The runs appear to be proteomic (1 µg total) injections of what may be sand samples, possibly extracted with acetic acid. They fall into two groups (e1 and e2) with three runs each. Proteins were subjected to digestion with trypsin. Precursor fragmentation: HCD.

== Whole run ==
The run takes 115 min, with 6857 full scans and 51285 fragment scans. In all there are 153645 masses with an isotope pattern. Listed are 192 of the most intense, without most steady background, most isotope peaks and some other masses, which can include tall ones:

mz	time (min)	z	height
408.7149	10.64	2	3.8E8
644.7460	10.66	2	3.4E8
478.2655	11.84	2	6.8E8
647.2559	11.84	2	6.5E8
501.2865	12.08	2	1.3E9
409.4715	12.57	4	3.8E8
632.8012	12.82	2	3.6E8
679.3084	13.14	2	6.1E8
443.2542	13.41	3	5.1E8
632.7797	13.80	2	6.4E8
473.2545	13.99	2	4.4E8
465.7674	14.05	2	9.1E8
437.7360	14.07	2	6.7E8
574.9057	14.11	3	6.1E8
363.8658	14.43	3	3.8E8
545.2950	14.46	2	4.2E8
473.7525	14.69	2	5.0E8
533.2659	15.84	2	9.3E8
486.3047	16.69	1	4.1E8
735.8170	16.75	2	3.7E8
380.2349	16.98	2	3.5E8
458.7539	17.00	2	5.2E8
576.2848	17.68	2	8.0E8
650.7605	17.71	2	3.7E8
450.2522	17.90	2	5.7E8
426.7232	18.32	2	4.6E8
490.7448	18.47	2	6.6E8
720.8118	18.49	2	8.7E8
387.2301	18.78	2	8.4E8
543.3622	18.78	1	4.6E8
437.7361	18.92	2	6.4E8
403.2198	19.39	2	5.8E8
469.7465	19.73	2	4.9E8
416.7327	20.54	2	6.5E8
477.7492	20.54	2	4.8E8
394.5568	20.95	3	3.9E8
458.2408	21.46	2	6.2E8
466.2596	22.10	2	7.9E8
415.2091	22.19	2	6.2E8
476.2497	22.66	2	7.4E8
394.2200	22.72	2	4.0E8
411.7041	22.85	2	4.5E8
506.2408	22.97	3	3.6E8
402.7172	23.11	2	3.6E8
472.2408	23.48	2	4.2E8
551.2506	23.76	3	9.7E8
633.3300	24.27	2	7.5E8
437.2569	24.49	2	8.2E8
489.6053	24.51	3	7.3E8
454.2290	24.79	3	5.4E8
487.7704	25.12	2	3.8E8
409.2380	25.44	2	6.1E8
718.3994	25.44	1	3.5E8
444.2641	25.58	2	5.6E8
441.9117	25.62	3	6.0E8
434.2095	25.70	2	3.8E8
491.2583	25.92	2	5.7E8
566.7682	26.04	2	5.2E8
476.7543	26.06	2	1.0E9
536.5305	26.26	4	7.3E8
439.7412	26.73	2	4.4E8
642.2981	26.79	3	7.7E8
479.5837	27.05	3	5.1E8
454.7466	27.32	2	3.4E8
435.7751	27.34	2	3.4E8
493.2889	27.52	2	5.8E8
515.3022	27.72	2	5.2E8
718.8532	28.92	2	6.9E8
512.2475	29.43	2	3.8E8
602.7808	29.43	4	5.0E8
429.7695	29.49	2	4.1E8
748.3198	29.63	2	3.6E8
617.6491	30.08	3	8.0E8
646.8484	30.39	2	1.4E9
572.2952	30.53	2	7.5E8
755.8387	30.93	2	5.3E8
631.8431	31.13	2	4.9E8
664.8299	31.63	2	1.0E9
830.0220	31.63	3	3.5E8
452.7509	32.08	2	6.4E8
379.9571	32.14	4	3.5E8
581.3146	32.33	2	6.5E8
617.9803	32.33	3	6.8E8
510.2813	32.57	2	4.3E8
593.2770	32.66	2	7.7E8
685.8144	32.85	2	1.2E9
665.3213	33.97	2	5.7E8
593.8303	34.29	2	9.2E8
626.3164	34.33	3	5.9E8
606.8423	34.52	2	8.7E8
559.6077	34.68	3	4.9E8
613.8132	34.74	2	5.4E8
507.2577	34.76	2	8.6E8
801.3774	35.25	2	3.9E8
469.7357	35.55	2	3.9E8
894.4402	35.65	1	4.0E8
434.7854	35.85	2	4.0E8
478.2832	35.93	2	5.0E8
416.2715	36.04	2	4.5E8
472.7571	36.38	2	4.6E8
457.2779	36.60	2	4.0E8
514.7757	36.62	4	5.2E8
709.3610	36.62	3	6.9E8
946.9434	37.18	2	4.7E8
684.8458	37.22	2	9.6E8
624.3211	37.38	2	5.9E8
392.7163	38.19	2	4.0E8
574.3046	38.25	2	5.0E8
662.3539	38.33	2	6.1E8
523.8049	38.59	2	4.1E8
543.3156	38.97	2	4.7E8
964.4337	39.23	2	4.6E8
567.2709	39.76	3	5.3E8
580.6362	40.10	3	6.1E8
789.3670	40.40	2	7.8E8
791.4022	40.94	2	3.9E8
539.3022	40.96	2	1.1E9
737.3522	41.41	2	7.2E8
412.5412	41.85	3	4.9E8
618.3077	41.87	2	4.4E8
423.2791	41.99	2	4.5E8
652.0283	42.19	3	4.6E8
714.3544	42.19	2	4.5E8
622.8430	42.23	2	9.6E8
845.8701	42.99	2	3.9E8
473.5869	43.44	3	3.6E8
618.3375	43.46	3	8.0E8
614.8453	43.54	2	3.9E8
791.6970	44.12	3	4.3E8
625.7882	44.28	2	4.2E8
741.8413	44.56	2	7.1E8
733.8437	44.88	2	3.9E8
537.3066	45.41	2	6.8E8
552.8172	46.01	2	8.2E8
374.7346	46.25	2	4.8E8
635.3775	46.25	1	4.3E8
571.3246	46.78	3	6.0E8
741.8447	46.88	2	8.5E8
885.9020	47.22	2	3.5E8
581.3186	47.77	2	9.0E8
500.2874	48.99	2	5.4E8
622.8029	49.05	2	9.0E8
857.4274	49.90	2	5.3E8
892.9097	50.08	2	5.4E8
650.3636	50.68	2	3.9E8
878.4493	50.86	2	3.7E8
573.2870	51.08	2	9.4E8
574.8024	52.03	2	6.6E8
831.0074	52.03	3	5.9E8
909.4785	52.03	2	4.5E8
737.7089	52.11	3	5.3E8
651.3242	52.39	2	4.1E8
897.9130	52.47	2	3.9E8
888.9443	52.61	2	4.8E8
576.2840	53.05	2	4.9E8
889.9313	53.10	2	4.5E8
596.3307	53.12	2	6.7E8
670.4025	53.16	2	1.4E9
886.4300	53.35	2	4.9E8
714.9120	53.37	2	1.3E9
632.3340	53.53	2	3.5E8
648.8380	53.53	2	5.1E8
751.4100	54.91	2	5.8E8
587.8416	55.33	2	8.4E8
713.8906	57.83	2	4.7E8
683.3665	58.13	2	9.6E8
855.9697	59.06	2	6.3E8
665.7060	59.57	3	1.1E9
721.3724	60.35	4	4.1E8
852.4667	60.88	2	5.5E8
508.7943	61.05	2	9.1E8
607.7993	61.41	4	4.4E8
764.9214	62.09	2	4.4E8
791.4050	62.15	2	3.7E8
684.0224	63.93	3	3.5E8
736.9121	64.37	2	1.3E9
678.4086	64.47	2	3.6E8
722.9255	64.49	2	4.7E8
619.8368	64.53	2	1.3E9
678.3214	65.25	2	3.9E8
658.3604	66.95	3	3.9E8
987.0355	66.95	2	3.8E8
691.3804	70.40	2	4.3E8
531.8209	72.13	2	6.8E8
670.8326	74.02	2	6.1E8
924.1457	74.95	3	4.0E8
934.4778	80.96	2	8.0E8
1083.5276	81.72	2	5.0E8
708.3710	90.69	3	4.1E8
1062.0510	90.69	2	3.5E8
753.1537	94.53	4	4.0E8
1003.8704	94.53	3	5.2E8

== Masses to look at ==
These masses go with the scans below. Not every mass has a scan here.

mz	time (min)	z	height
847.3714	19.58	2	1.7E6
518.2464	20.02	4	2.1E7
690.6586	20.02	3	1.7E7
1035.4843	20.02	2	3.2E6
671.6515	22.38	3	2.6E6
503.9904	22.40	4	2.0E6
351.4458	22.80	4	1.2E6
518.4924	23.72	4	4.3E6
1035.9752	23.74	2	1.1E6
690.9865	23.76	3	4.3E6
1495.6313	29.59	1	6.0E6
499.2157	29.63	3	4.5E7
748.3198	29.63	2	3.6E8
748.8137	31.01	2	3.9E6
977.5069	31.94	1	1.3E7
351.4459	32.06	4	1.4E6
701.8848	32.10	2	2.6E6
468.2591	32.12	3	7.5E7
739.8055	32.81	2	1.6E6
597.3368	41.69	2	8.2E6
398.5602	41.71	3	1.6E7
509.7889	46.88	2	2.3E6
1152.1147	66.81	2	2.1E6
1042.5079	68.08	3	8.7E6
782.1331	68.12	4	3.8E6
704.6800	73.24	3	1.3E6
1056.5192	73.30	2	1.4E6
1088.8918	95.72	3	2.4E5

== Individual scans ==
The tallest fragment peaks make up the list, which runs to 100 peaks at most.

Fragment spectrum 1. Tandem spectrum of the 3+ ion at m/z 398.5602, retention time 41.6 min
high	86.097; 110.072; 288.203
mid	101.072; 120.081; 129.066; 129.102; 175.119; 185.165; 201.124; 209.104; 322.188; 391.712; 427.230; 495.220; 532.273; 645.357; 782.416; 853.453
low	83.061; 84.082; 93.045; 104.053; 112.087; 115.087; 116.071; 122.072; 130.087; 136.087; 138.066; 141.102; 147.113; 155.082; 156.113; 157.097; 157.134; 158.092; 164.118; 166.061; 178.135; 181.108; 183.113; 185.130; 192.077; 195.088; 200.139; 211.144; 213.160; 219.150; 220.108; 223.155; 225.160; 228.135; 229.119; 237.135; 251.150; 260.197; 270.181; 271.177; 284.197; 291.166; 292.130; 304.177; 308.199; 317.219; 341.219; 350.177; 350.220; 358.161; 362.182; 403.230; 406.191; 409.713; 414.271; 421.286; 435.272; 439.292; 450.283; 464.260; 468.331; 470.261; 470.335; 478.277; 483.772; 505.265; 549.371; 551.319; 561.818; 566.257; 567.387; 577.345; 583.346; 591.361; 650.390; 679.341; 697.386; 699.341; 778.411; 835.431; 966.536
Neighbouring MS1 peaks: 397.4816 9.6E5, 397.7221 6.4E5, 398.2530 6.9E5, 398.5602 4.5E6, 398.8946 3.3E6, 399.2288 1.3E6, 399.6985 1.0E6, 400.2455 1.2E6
Proposed peptides:
#1 AGVLAHLEDIR	99%
Interpreted peaks: Imm-L/I at 86.097, a2 at 101.072, Imm-H at 110.072, Imm-R-NH3 at 112.087, b2 at 129.066, int GV-CO at 129.102, int GV at 157.097, int LA-CO at 157.134, y1-NH3 at 158.092, y1 at 175.119, int AH-CO at 181.108, int LA at 185.130, int VL-CO at 185.165, a3 at 200.139, int DI-CO at 201.124, int AH at 209.104, int VL at 213.160, int HL-CO at 223.155, b3 at 228.135, int DI at 229.119, int HL at 251.150, int GVL at 270.181, y2-NH3 at 271.177, int VLA at 284.197, y2 at 288.203, int LAH at 322.188, b4 at 341.219, int LED at 358.161, y6^2 at 391.712, y3 at 403.230, y7^2 at 427.230, int LAHL at 435.272, y8^2 at 483.772, int HLED at 495.220, y4 at 532.273, y10^2 at 561.818, y5 at 645.357, y6 at 782.416, y7 at 853.453, y8 at 966.536

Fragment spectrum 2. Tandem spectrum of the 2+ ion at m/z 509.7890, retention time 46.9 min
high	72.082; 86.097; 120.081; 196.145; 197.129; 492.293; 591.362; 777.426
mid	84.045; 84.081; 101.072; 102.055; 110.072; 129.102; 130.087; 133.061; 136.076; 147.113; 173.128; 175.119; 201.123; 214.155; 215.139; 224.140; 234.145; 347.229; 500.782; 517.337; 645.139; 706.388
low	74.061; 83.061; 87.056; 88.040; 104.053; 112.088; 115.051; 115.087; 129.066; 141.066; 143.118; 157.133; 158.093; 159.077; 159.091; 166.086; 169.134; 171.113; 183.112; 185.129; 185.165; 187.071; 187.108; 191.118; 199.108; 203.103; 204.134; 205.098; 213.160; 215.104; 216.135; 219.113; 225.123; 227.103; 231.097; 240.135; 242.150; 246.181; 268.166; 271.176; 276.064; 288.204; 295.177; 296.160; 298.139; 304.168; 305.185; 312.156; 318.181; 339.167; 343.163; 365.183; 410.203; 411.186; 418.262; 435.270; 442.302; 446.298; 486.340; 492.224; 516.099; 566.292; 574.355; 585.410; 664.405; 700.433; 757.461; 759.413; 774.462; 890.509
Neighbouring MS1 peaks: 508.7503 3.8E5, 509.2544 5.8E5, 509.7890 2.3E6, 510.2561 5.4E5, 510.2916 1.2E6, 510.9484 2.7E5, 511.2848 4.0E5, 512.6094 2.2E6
Proposed peptides:
#1 QLADVGFLR	99%
Interpreted peaks: Imm-V at 72.082, Imm-Q-NH3 at 84.045, Imm-L/I at 86.097, Imm-D at 88.040, a1 at 101.072, Imm-R-NH3 at 112.088, Imm-F at 120.081, int LA-CO at 157.133, y1-NH3 at 158.093, int AD-CO at 159.077, y1 at 175.119, int LA at 185.129, int AD at 187.071, int DV-CO at 187.108, int GF at 205.098, a2 at 214.155, int DV at 215.104, b2-H2O at 224.140, b2-NH3 at 225.123, b2 at 242.150, y2-NH3 at 271.176, y2 at 288.204, b3-H2O at 295.177, b3-NH3 at 296.160, int VGF at 304.168, int GFL at 318.181, int ADVG at 343.163, b4-H2O at 410.203, b4-NH3 at 411.186, y3 at 435.270, y4 at 492.293, p-H2O^2 at 500.782, b6-H2O at 566.292, y5 at 591.362, y6 at 706.388, y7-H2O at 759.413, y7 at 777.426, y8 at 890.509

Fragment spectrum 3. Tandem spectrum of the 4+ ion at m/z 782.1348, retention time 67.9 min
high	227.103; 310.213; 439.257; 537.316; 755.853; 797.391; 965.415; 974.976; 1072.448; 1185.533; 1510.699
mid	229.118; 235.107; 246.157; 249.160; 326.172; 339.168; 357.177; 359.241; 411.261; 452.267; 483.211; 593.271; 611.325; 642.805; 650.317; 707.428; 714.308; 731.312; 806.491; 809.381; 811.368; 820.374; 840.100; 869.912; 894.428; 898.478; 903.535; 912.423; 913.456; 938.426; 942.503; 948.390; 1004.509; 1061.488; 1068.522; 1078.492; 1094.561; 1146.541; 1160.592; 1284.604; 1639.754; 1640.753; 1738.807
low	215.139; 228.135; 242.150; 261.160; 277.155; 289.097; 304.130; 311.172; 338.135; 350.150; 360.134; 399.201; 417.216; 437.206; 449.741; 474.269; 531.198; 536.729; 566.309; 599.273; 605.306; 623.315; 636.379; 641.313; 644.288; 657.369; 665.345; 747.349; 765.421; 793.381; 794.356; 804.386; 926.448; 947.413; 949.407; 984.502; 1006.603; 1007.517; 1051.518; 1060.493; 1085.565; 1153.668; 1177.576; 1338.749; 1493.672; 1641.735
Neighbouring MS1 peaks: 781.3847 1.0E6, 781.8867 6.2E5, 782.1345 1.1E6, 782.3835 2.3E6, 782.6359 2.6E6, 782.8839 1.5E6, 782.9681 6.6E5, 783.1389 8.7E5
Proposed peptides:
#1 YASIC[+57.0215]QANGLVPIVEPEVLC[+57.0215]DGEHDLAR	99%
Interpreted peaks: int EP at 227.103, int VE at 229.118, b2 at 235.107, y2 at 246.157, int C[+57.0215]Q at 289.097, b3-H2O at 304.130, int LVP at 310.213, int VEP at 326.172, y3 at 359.241, int C[+57.0215]QA at 360.134, y7^2 at 399.201, b4-H2O at 417.216, int PIVE at 439.257, y4 at 474.269, y9^2 at 536.729, y10^2 at 593.271, y5 at 611.325, y11^2 at 642.805, y17^3 at 650.317, y13^2 at 755.853, b7 at 794.356, y7 at 797.391, y14-H2O^2 at 811.368, y14^2 at 820.374, y15^2 at 869.912, y8 at 912.423, y16^2 at 926.448, b9-H2O at 947.413, b9-NH3 at 948.390, b9 at 965.415, y17^2 at 974.976, b10-H2O at 1060.493, y9 at 1072.448, b10 at 1078.492, b11 at 1177.576, y10 at 1185.533, y11 at 1284.604, y13-NH3 at 1493.672, y13 at 1510.699, y14 at 1639.754, y14+i at 1640.753, y15 at 1738.807

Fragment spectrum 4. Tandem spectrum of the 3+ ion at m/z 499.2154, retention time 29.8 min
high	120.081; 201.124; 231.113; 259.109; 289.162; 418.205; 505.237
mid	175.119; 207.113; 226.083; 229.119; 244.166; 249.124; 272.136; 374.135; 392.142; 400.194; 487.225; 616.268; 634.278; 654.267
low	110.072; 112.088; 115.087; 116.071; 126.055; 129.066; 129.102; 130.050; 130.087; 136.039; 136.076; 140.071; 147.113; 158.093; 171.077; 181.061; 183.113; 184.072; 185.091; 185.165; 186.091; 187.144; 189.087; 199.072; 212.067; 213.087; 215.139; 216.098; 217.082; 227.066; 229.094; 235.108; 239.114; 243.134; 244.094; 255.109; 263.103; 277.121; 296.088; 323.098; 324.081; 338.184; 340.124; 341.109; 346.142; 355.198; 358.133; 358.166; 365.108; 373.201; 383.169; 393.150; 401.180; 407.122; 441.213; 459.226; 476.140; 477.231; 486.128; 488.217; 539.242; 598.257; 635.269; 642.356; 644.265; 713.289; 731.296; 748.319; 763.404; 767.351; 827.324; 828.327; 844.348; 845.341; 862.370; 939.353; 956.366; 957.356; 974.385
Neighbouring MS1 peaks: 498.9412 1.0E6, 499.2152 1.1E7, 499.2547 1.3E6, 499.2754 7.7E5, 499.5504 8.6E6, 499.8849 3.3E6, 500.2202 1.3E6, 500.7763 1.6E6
Proposed peptides:
#1 EFDLENNESENR	99%
Interpreted peaks: Imm-R-NH3 at 112.088, Imm-F at 120.081, y1-NH3 at 158.093, y1 at 175.119, int ES-CO at 189.087, int ES-H2O at 199.072, int DL-CO at 201.124, int LE-CO at 215.139, int EN-CO at 216.098, int ES at 217.082, int EN-H2O at 226.083, int NN at 229.094, int DL at 229.119, int FD-CO at 235.108, int LE at 243.134, int EN at 244.094, a2 at 249.124, b2-H2O at 259.109, int FD at 263.103, y2-NH3 at 272.136, b2 at 277.121, y2 at 289.162, b3-H2O at 374.135, b3 at 392.142, y3-H2O at 400.194, y3-NH3 at 401.180, y3 at 418.205, b4-H2O at 487.225, y4-NH3 at 488.217, b4 at 505.237, b5-H2O at 616.268, b5 at 634.278, b6-NH3 at 731.296, b6 at 748.319, b7-H2O at 844.348, b7-NH3 at 845.341, b7 at 862.370, b8-NH3 at 974.385

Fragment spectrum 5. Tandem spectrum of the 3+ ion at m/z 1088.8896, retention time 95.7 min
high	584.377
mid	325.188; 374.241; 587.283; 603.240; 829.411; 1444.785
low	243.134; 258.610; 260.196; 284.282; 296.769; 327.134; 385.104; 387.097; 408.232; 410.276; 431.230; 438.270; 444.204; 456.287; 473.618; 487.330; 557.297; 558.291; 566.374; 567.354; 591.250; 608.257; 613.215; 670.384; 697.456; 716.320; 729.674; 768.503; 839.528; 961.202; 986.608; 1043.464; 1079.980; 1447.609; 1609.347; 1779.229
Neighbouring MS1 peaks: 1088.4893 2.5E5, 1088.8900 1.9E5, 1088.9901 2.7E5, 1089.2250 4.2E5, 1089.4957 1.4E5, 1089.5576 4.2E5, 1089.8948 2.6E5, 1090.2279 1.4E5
Proposed peptides:
#1 ELMNVPDNFEILFMQGGGTGQFAAIPLNLK	90%
Interpreted peaks: b2 at 243.134, y2 at 260.196, int PLN at 325.188, y3 at 374.241, int IPLN at 438.270, y4 at 487.330, y5-NH3 at 567.354, y5 at 584.377, b5 at 587.283, int PDNFE at 603.240, y6 at 697.456, y7 at 768.503, y8 at 839.528, y9 at 986.608, b9-NH3 at 1043.464

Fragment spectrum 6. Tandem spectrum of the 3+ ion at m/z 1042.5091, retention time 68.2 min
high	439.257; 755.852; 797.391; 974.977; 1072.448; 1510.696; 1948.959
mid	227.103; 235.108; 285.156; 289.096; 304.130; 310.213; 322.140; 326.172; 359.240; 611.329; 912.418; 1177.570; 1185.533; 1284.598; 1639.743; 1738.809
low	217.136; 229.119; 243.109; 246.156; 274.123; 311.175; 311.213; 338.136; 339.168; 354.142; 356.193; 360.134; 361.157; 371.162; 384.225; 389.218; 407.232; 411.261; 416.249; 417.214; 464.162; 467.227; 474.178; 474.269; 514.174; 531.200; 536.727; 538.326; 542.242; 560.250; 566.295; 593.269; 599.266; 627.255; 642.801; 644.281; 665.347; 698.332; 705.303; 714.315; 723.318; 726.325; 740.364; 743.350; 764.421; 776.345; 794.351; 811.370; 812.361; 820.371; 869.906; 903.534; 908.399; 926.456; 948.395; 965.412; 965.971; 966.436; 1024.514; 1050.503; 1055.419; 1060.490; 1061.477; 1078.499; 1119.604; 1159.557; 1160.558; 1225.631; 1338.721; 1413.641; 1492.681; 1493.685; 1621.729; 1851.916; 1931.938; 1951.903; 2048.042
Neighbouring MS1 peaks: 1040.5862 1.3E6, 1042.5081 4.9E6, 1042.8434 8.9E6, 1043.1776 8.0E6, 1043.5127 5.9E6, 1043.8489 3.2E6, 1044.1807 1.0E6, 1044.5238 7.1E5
Same neutral mass as scan 3, in a different charge state and at about the same time. Recurring here: that scan's y13, y13^2, y14, y14^2, y15, y15^2, y16^2 and y17^2.
Proposed peptides:
#1 YASIC[+57.0215]QANGLVPIVEPEVLC[+57.0215]DGEHDLAR	99%
Interpreted peaks: int EP at 227.103, int VE at 229.119, b2 at 235.108, int ANG at 243.109, y2 at 246.156, int IC[+57.0215] at 274.123, int NGL at 285.156, int C[+57.0215]Q at 289.096, b3-H2O at 304.130, int LVP at 310.213, b3 at 322.140, int VEP at 326.172, int ANGL at 356.193, y3 at 359.240, int C[+57.0215]QA at 360.134, int SIC[+57.0215] at 361.157, int NGLV at 384.225, b4-H2O at 417.214, int PIVE at 439.257, int C[+57.0215]QAN at 474.178, y4 at 474.269, y9^2 at 536.727, y10^2 at 593.269, y5 at 611.329, y11^2 at 642.801, int PIVEPE at 665.347, b6-H2O at 705.303, int PEVLC[+57.0215]D at 714.315, b6 at 723.318, y6 at 740.364, y13^2 at 755.852, b7-H2O at 776.345, b7 at 794.351, y7 at 797.391, y14-H2O^2 at 811.370, y14^2 at 820.371, y15^2 at 869.906, b8 at 908.399, y8 at 912.418, y16^2 at 926.456, b9-NH3 at 948.395, b9 at 965.412, y17-H2O^2 at 965.971, y17^2 at 974.977, y18^2 at 1024.514, a10 at 1050.503, y9-NH3 at 1055.419, b10-H2O at 1060.490, b10-NH3 at 1061.477, y9 at 1072.448, b10 at 1078.499, b11-H2O at 1159.557, b11-H2O+i at 1160.558, b11 at 1177.570, y10 at 1185.533, y11 at 1284.598, y12 at 1413.641, y13-H2O at 1492.681, y13-NH3 at 1493.685, y13 at 1510.696, y14-H2O at 1621.729, y14 at 1639.743, y15 at 1738.809, y17-NH3 at 1931.938, y17 at 1948.959

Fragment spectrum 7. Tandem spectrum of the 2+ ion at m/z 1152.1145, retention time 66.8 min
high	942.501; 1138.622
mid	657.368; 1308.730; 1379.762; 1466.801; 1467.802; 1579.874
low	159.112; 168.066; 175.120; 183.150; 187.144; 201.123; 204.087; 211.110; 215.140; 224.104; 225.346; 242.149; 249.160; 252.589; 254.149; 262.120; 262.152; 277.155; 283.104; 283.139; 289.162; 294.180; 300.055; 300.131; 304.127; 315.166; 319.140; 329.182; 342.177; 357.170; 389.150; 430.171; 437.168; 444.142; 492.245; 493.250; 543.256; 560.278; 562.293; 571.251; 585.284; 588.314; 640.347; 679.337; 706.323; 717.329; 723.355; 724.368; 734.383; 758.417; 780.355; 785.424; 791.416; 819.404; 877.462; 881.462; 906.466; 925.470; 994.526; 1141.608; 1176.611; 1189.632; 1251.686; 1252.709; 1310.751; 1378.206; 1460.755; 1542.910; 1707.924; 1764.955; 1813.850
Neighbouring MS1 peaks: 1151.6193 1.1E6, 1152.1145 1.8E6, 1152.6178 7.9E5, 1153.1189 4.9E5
Proposed peptides: unassigned

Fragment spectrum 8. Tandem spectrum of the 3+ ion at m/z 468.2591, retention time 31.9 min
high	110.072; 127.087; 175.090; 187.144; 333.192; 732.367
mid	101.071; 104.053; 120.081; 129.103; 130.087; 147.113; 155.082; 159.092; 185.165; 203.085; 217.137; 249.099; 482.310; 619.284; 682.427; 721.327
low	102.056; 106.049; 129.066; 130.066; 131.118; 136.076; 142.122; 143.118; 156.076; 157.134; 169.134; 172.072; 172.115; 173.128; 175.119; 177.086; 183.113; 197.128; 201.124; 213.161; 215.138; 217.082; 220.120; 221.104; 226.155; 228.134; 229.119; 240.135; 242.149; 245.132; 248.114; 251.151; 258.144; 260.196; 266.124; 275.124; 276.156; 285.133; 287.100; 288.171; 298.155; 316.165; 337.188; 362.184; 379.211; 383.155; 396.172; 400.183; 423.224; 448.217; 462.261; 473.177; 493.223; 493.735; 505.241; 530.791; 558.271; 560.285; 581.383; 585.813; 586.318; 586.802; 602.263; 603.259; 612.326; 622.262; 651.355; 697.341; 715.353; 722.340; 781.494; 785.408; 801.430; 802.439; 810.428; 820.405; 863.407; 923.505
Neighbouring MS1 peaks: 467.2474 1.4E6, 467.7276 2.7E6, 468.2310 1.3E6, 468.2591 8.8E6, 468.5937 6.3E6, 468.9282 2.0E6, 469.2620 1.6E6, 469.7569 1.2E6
Proposed peptides:
#1 TIQHLIHHFEK	99%
Interpreted peaks: Imm-Q at 101.071, Imm-E at 102.056, Imm-H at 110.072, Imm-F at 120.081, y1-H2O at 129.103, y2-NH3^2 at 130.066, y1-NH3 at 130.087, y1 at 147.113, a2 at 187.144, b2-H2O at 197.128, b2 at 215.138, y2-H2O at 258.144, y2 at 276.156, b5-H2O^2 at 288.171, int IQH at 379.211, y3 at 423.224, y7^2 at 462.261, y8^2 at 530.791, y4 at 560.285, y9-H2O^2 at 585.813, y9-H2O^2+i at 586.318, y10^2 at 651.355, y5 at 697.341, y6 at 810.428, y7 at 923.505

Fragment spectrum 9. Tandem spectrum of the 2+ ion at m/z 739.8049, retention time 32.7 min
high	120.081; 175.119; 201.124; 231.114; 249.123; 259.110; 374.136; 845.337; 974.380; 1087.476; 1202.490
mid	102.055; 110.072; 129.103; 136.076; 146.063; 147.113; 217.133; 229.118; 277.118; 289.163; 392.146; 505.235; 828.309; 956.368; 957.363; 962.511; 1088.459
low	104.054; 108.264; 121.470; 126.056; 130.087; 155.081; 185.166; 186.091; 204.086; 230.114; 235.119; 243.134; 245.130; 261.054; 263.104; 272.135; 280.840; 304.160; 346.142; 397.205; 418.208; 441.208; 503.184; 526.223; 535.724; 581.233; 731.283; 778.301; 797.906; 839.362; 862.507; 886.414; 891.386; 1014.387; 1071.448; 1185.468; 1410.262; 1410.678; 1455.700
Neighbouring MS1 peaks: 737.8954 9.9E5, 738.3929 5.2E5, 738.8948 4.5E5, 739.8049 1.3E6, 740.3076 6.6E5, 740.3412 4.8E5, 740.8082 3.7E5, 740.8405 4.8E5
Proposed peptides:
#1 EFDLEN[-17.0265]NESENR	35%
#2 EFDLENN[-17.0265]ESENR	35%
#3 another sequence or form	30%
The site of the modification is ambiguous.
Interpreted peaks (first sequence): a1 at 102.055, Imm-F at 120.081, y1 at 175.119, int DL-CO at 201.124, int DL at 229.118, int LE at 243.134, a2 at 249.123, b2-H2O at 259.110, int FD at 263.104, y2-NH3 at 272.135, b2 at 277.118, y2 at 289.163, b3-H2O at 374.136, b3 at 392.146, y3 at 418.208, b4 at 505.235, y9-NH3^2 at 535.724, b6 at 731.283, b7-NH3 at 828.309, b7 at 845.337, b8-H2O at 956.368, b8-NH3 at 957.363, b8 at 974.380, y9 at 1087.476, y10-NH3 at 1185.468, y10 at 1202.490

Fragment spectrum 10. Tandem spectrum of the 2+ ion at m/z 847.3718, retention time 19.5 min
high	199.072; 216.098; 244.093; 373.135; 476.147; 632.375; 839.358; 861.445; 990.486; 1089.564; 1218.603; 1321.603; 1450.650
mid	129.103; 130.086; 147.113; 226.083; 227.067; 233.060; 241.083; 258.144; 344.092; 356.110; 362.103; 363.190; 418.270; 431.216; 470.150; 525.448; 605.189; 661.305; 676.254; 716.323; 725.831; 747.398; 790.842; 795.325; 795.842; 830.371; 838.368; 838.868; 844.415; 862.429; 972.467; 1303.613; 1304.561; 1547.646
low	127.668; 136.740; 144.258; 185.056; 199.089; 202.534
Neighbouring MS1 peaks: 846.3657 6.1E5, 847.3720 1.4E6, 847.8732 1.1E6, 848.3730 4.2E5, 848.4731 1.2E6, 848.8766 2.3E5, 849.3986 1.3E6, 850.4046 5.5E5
Proposed peptides: unidentified

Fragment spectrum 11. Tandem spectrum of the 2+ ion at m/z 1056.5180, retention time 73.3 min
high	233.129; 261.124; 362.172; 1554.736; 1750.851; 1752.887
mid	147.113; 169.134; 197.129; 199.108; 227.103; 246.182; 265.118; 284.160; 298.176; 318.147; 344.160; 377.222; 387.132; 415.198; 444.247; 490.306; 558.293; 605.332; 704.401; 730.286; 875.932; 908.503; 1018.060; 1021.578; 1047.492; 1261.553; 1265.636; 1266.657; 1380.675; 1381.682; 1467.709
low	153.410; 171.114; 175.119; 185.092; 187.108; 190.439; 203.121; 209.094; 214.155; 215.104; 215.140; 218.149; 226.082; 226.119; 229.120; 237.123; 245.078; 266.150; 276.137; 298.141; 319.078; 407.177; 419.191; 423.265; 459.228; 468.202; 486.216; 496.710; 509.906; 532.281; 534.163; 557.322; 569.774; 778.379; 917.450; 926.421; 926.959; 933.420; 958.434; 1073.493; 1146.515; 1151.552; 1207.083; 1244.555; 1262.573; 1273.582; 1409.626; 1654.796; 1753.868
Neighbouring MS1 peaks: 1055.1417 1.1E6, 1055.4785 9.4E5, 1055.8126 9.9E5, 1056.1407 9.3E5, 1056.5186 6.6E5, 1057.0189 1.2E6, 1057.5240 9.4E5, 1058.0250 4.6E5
Proposed peptides:
#1 PYTPVSSDEDLGFVDLMVK	99%
Interpreted peaks: y1 at 147.113, int PV-CO at 169.134, int LG at 171.114, int VS at 187.108, int PV at 197.129, int TP at 199.108, int VD at 215.104, int DL at 229.120, a2 at 233.129, int YT-CO at 237.123, int DE at 245.078, y2 at 246.182, b2 at 261.124, int YT at 265.118, int PVS-H2O at 266.150, int PVS at 284.160, int TPV at 298.176, b3-H2O at 344.160, b3 at 362.172, y3 at 377.222, int GFVD at 419.191, b4 at 459.228, int PVSSD at 486.216, y4 at 490.306, b5 at 558.293, y5 at 605.332, y6 at 704.401, y16^2 at 875.932, y17-H2O^2 at 917.450, y9 at 1021.578, b12 at 1261.553, y11 at 1265.636, y12 at 1380.675, y12+i at 1381.682, y13 at 1467.709, y14 at 1554.736, y16 at 1750.851

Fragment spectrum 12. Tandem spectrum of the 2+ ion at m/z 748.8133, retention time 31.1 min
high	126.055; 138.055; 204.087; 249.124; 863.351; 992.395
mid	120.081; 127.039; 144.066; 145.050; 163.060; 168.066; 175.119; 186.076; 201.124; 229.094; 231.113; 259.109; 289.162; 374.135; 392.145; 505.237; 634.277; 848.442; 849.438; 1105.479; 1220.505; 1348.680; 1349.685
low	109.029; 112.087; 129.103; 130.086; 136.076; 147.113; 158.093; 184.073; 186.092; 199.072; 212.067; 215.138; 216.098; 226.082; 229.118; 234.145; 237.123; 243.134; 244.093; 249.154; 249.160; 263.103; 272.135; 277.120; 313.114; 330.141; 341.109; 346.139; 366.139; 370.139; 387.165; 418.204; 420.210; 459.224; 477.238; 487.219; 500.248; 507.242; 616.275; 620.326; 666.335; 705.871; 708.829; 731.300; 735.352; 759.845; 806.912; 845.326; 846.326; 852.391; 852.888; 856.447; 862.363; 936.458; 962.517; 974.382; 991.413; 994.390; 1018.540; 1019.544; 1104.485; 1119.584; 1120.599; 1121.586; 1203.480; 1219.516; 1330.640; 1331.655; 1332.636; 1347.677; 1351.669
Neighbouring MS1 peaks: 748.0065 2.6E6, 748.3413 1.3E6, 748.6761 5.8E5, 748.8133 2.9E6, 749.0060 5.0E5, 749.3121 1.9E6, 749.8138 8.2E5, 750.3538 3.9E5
Relative to scan 4, the neutral mass is about 0.99 Da heavier. Recurring here: scan 4's b2, b3, b4, b5, y1, y2 and y3. Moved by the same mass: that scan's b7 to 863.351.
Proposed peptides:
#1 EFDLENN[+0.9840]ESENR	60%
#2 EFDLEN[+0.9840]NESENR	40%
The site of the modification is ambiguous.
Interpreted peaks (first sequence): Imm-R-NH3 at 112.087, Imm-F at 120.081, y1-NH3 at 158.093, y1 at 175.119, a2 at 249.124, b2-H2O at 259.109, y2-NH3 at 272.135, b2 at 277.120, y2 at 289.162, b3-H2O at 374.135, b3 at 392.145, y3 at 418.204, a4 at 477.238, b4-H2O at 487.219, b4 at 505.237, y5-H2O at 616.275, b5 at 634.277, b6-NH3 at 731.300, b7-H2O at 845.326, b7-NH3 at 846.326, b7 at 863.351, b8-H2O at 974.382, b8 at 992.395, y9 at 1105.479, y10-NH3 at 1203.480, y10 at 1220.505

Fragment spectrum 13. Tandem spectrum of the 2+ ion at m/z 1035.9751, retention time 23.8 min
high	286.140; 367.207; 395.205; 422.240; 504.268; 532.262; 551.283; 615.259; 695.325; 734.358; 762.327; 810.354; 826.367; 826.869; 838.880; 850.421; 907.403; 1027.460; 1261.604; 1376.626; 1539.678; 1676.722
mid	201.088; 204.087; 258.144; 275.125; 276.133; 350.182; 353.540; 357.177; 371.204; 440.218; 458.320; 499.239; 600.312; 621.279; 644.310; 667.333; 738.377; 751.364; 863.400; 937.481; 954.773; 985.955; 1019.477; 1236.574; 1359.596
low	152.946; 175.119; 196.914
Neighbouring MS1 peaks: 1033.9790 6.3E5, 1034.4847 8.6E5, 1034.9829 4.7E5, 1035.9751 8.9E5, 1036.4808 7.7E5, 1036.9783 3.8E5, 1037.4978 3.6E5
Proposed peptides:
#1 TGVHHYN[+0.9840]GNNIELGTAC[+57.0215]GR	99%
Interpreted peaks: y1 at 175.119, b3 at 258.144, int HH at 275.125, int NIE at 357.177, a4 at 367.207, b4 at 395.205, a5 at 504.268, b5 at 532.262, y6 at 621.279, a6 at 667.333, b6 at 695.325, y7 at 734.358, b7 at 810.354, y15^2 at 838.880, y8 at 863.400, y16^2 at 907.403, p-NH3^2 at 1027.460, y12 at 1261.604, y13-NH3 at 1359.596, y13 at 1376.626, y14 at 1539.678, y15 at 1676.722

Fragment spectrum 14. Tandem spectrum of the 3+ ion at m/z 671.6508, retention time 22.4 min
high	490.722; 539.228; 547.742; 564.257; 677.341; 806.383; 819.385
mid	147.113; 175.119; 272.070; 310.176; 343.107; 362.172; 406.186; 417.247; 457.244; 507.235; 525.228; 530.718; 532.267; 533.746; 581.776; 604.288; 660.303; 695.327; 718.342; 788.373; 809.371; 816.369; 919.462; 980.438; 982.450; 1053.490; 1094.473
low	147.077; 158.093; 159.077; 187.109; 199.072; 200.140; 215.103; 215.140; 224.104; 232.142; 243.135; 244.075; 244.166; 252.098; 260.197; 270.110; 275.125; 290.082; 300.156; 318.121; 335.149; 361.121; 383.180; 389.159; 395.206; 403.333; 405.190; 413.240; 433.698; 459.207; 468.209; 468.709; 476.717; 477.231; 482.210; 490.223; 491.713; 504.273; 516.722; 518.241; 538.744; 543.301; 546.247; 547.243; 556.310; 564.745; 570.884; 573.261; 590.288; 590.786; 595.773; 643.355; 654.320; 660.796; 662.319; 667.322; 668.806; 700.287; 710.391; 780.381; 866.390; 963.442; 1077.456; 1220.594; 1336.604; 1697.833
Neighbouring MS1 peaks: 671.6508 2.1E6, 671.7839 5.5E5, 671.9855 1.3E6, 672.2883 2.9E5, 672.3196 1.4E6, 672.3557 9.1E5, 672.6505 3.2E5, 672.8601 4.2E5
Relative to scan 13, this peptide measures about 58.01 Da lighter. The peaks in common include scan 13's b4, b5, b6 and y1.
Proposed peptides:
#1 TGVHHYNGNNIELGTACGR	99%
Interpreted peaks: y1-NH3 at 158.093, b2 at 159.077, y1 at 175.119, int IE-CO at 215.140, y2 at 232.142, int IE at 243.135, int HH at 275.125, int ELG at 300.156, y3-NH3 at 318.121, y3 at 335.149, y4-NH3 at 389.159, b4 at 395.206, b7^2 at 405.190, y4 at 406.186, int IELG at 413.240, b8^2 at 433.698, b9-NH3^2 at 482.210, b9^2 at 490.722, a5 at 504.273, y5 at 507.235, b5 at 532.267, b10-H2O^2 at 538.744, b10-NH3^2 at 539.228, y6-H2O at 546.247, b10^2 at 547.742, y6 at 564.257, b11-NH3^2 at 595.773, b11^2 at 604.288, b12^2 at 668.806, y7 at 677.341, b6 at 695.327, y8-H2O at 788.373, y8 at 806.383, b7 at 809.371, b8 at 866.390, y9 at 919.462, b9 at 980.438, b10-NH3 at 1077.456, b10 at 1094.473, b12 at 1336.604

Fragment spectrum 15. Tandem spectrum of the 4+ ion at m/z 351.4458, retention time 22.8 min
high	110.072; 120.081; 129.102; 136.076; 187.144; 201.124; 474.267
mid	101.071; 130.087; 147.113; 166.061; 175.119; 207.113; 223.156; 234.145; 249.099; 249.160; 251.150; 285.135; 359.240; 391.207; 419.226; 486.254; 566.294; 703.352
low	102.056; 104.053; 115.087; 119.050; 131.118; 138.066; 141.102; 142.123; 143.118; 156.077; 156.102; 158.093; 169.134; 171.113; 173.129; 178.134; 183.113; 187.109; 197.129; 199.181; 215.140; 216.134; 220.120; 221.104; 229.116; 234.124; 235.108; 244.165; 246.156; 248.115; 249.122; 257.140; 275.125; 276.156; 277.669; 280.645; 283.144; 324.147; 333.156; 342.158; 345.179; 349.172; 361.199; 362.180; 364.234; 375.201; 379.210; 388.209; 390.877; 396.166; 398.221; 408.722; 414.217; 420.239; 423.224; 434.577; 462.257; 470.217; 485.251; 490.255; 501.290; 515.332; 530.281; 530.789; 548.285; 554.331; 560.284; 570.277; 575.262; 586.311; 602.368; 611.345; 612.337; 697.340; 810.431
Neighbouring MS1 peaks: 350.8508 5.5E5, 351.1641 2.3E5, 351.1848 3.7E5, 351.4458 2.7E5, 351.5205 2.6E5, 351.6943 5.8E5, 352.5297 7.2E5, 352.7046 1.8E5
The same neutral mass as scan 8, in a different charge state, but 9 min earlier. Recurring here: scan 8's y1, y2, y3, y4, y5, y6, y7^2 and y8^2.
Proposed peptides:
#1 TIQHLIHHFEK	99%
Interpreted peaks: Imm-Q at 101.071, Imm-E at 102.056, Imm-H at 110.072, Imm-F at 120.081, y1-H2O at 129.102, y1-NH3 at 130.087, y1 at 147.113, a2 at 187.144, b2-H2O at 197.129, b2 at 215.140, y2 at 276.156, y4^2 at 280.645, y5^2 at 349.172, int HLI at 364.234, int IQH at 379.210, int IHH at 388.209, y3 at 423.224, y10^3 at 434.577, y7^2 at 462.257, int HLIH at 501.290, y8^2 at 530.789, y4 at 560.284, y9-NH3^2 at 586.311, y5 at 697.340, y6 at 810.431

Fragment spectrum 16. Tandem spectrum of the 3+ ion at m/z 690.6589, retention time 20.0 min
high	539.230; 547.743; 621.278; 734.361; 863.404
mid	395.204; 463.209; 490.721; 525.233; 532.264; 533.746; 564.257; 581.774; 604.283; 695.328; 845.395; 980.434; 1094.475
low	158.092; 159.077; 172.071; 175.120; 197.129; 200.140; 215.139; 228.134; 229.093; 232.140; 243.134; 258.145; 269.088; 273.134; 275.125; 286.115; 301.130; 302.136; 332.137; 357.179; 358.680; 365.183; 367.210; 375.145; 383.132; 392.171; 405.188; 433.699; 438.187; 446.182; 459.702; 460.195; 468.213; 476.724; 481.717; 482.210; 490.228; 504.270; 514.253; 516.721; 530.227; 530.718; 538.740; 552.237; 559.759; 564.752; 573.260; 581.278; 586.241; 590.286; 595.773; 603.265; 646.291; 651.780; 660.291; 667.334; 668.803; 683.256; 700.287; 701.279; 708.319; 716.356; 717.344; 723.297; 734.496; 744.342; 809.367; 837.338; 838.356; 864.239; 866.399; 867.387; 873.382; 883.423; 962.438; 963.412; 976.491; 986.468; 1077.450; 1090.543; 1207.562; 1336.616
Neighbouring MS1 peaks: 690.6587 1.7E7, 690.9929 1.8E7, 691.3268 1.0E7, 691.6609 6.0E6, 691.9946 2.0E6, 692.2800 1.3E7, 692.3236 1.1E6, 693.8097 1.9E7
Relative to scan 14, this peptide measures about 57.02 Da heavier. Shared peaks include scan 14's b9^2, b10, b10^2, b11^2, b12, b12^2, y1 and y2. Moved by the same mass: scan 14's y3 to 392.171, y4 to 463.209, y5 to 564.257, y6 to 621.278, y7 to 734.361.
Proposed peptides:
#1 TGVHHYNGNNIELGTAC[+57.0215]GR	99%
Interpreted peaks: y1-NH3 at 158.092, b2 at 159.077, int NG at 172.071, y1 at 175.120, int NI-CO at 200.140, int IE-CO at 215.139, int NI at 228.134, int NN at 229.093, y2 at 232.140, int IE at 243.134, b3 at 258.145, int HY-CO at 273.134, int HH at 275.125, int NGN at 286.115, int HY at 301.130, y6-H2O^2 at 302.136, int NIE at 357.179, y7-H2O^2 at 358.680, a4 at 367.210, y3-NH3 at 375.145, y3 at 392.171, b4 at 395.204, b7^2 at 405.188, b8^2 at 433.699, int HHY at 438.187, y4-NH3 at 446.182, y4 at 463.209, b9-H2O^2 at 481.717, b9-NH3^2 at 482.210, b9^2 at 490.721, a5 at 504.270, b5-H2O at 514.253, b5 at 532.264, b10-H2O^2 at 538.740, b10-NH3^2 at 539.230, b10^2 at 547.743, y5 at 564.257, b11-NH3^2 at 595.773, y6-H2O at 603.265, b11^2 at 604.283, y6 at 621.278, b12-NH3^2 at 660.291, a6 at 667.334, b12^2 at 668.803, b6 at 695.328, y7-H2O at 716.356, y7 at 734.361, b7 at 809.367, y8-H2O at 845.395, y8 at 863.404, b8 at 866.399, b9-NH3 at 963.412, y9 at 976.491, b9 at 980.434, b10-NH3 at 1077.450, y10 at 1090.543, b10 at 1094.475, b11 at 1207.562, b12 at 1336.616

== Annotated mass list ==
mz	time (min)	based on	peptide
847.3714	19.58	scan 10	unassigned
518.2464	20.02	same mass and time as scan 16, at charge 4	TGVHHYNGNNIELGTAC[+57.0215]GR
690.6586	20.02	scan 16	TGVHHYNGNNIELGTAC[+57.0215]GR
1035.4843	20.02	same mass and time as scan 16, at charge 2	TGVHHYNGNNIELGTAC[+57.0215]GR
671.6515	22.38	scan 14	TGVHHYNGNNIELGTACGR
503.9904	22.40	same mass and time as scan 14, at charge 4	TGVHHYNGNNIELGTACGR
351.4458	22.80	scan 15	TIQHLIHHFEK
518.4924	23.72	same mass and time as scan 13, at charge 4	TGVHHYN[+0.9840]GNNIELGTAC[+57.0215]GR
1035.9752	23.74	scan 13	TGVHHYN[+0.9840]GNNIELGTAC[+57.0215]GR
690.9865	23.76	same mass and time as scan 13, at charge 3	TGVHHYN[+0.9840]GNNIELGTAC[+57.0215]GR
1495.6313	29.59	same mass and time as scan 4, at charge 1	EFDLENNESENR
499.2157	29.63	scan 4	EFDLENNESENR
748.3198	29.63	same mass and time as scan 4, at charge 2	EFDLENNESENR
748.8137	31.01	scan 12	EFDLENN[+0.9840]ESENR (site uncertain)
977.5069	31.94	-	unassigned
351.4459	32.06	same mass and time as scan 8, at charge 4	TIQHLIHHFEK
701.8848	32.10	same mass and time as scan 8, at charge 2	TIQHLIHHFEK
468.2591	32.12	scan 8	TIQHLIHHFEK
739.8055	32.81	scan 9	EFDLEN[-17.0265]NESENR (only a guess)
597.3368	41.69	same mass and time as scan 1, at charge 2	AGVLAHLEDIR
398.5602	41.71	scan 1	AGVLAHLEDIR
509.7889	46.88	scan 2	QLADVGFLR
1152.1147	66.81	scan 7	unassigned
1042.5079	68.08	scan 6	YASIC[+57.0215]QANGLVPIVEPEVLC[+57.0215]DGEHDLAR
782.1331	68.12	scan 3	YASIC[+57.0215]QANGLVPIVEPEVLC[+57.0215]DGEHDLAR
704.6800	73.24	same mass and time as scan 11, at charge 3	PYTPVSSDEDLGFVDLMVK
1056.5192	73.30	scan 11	PYTPVSSDEDLGFVDLMVK
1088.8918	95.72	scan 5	ELMNVPDNFEILFMQGGGTGQFAAIPLNLK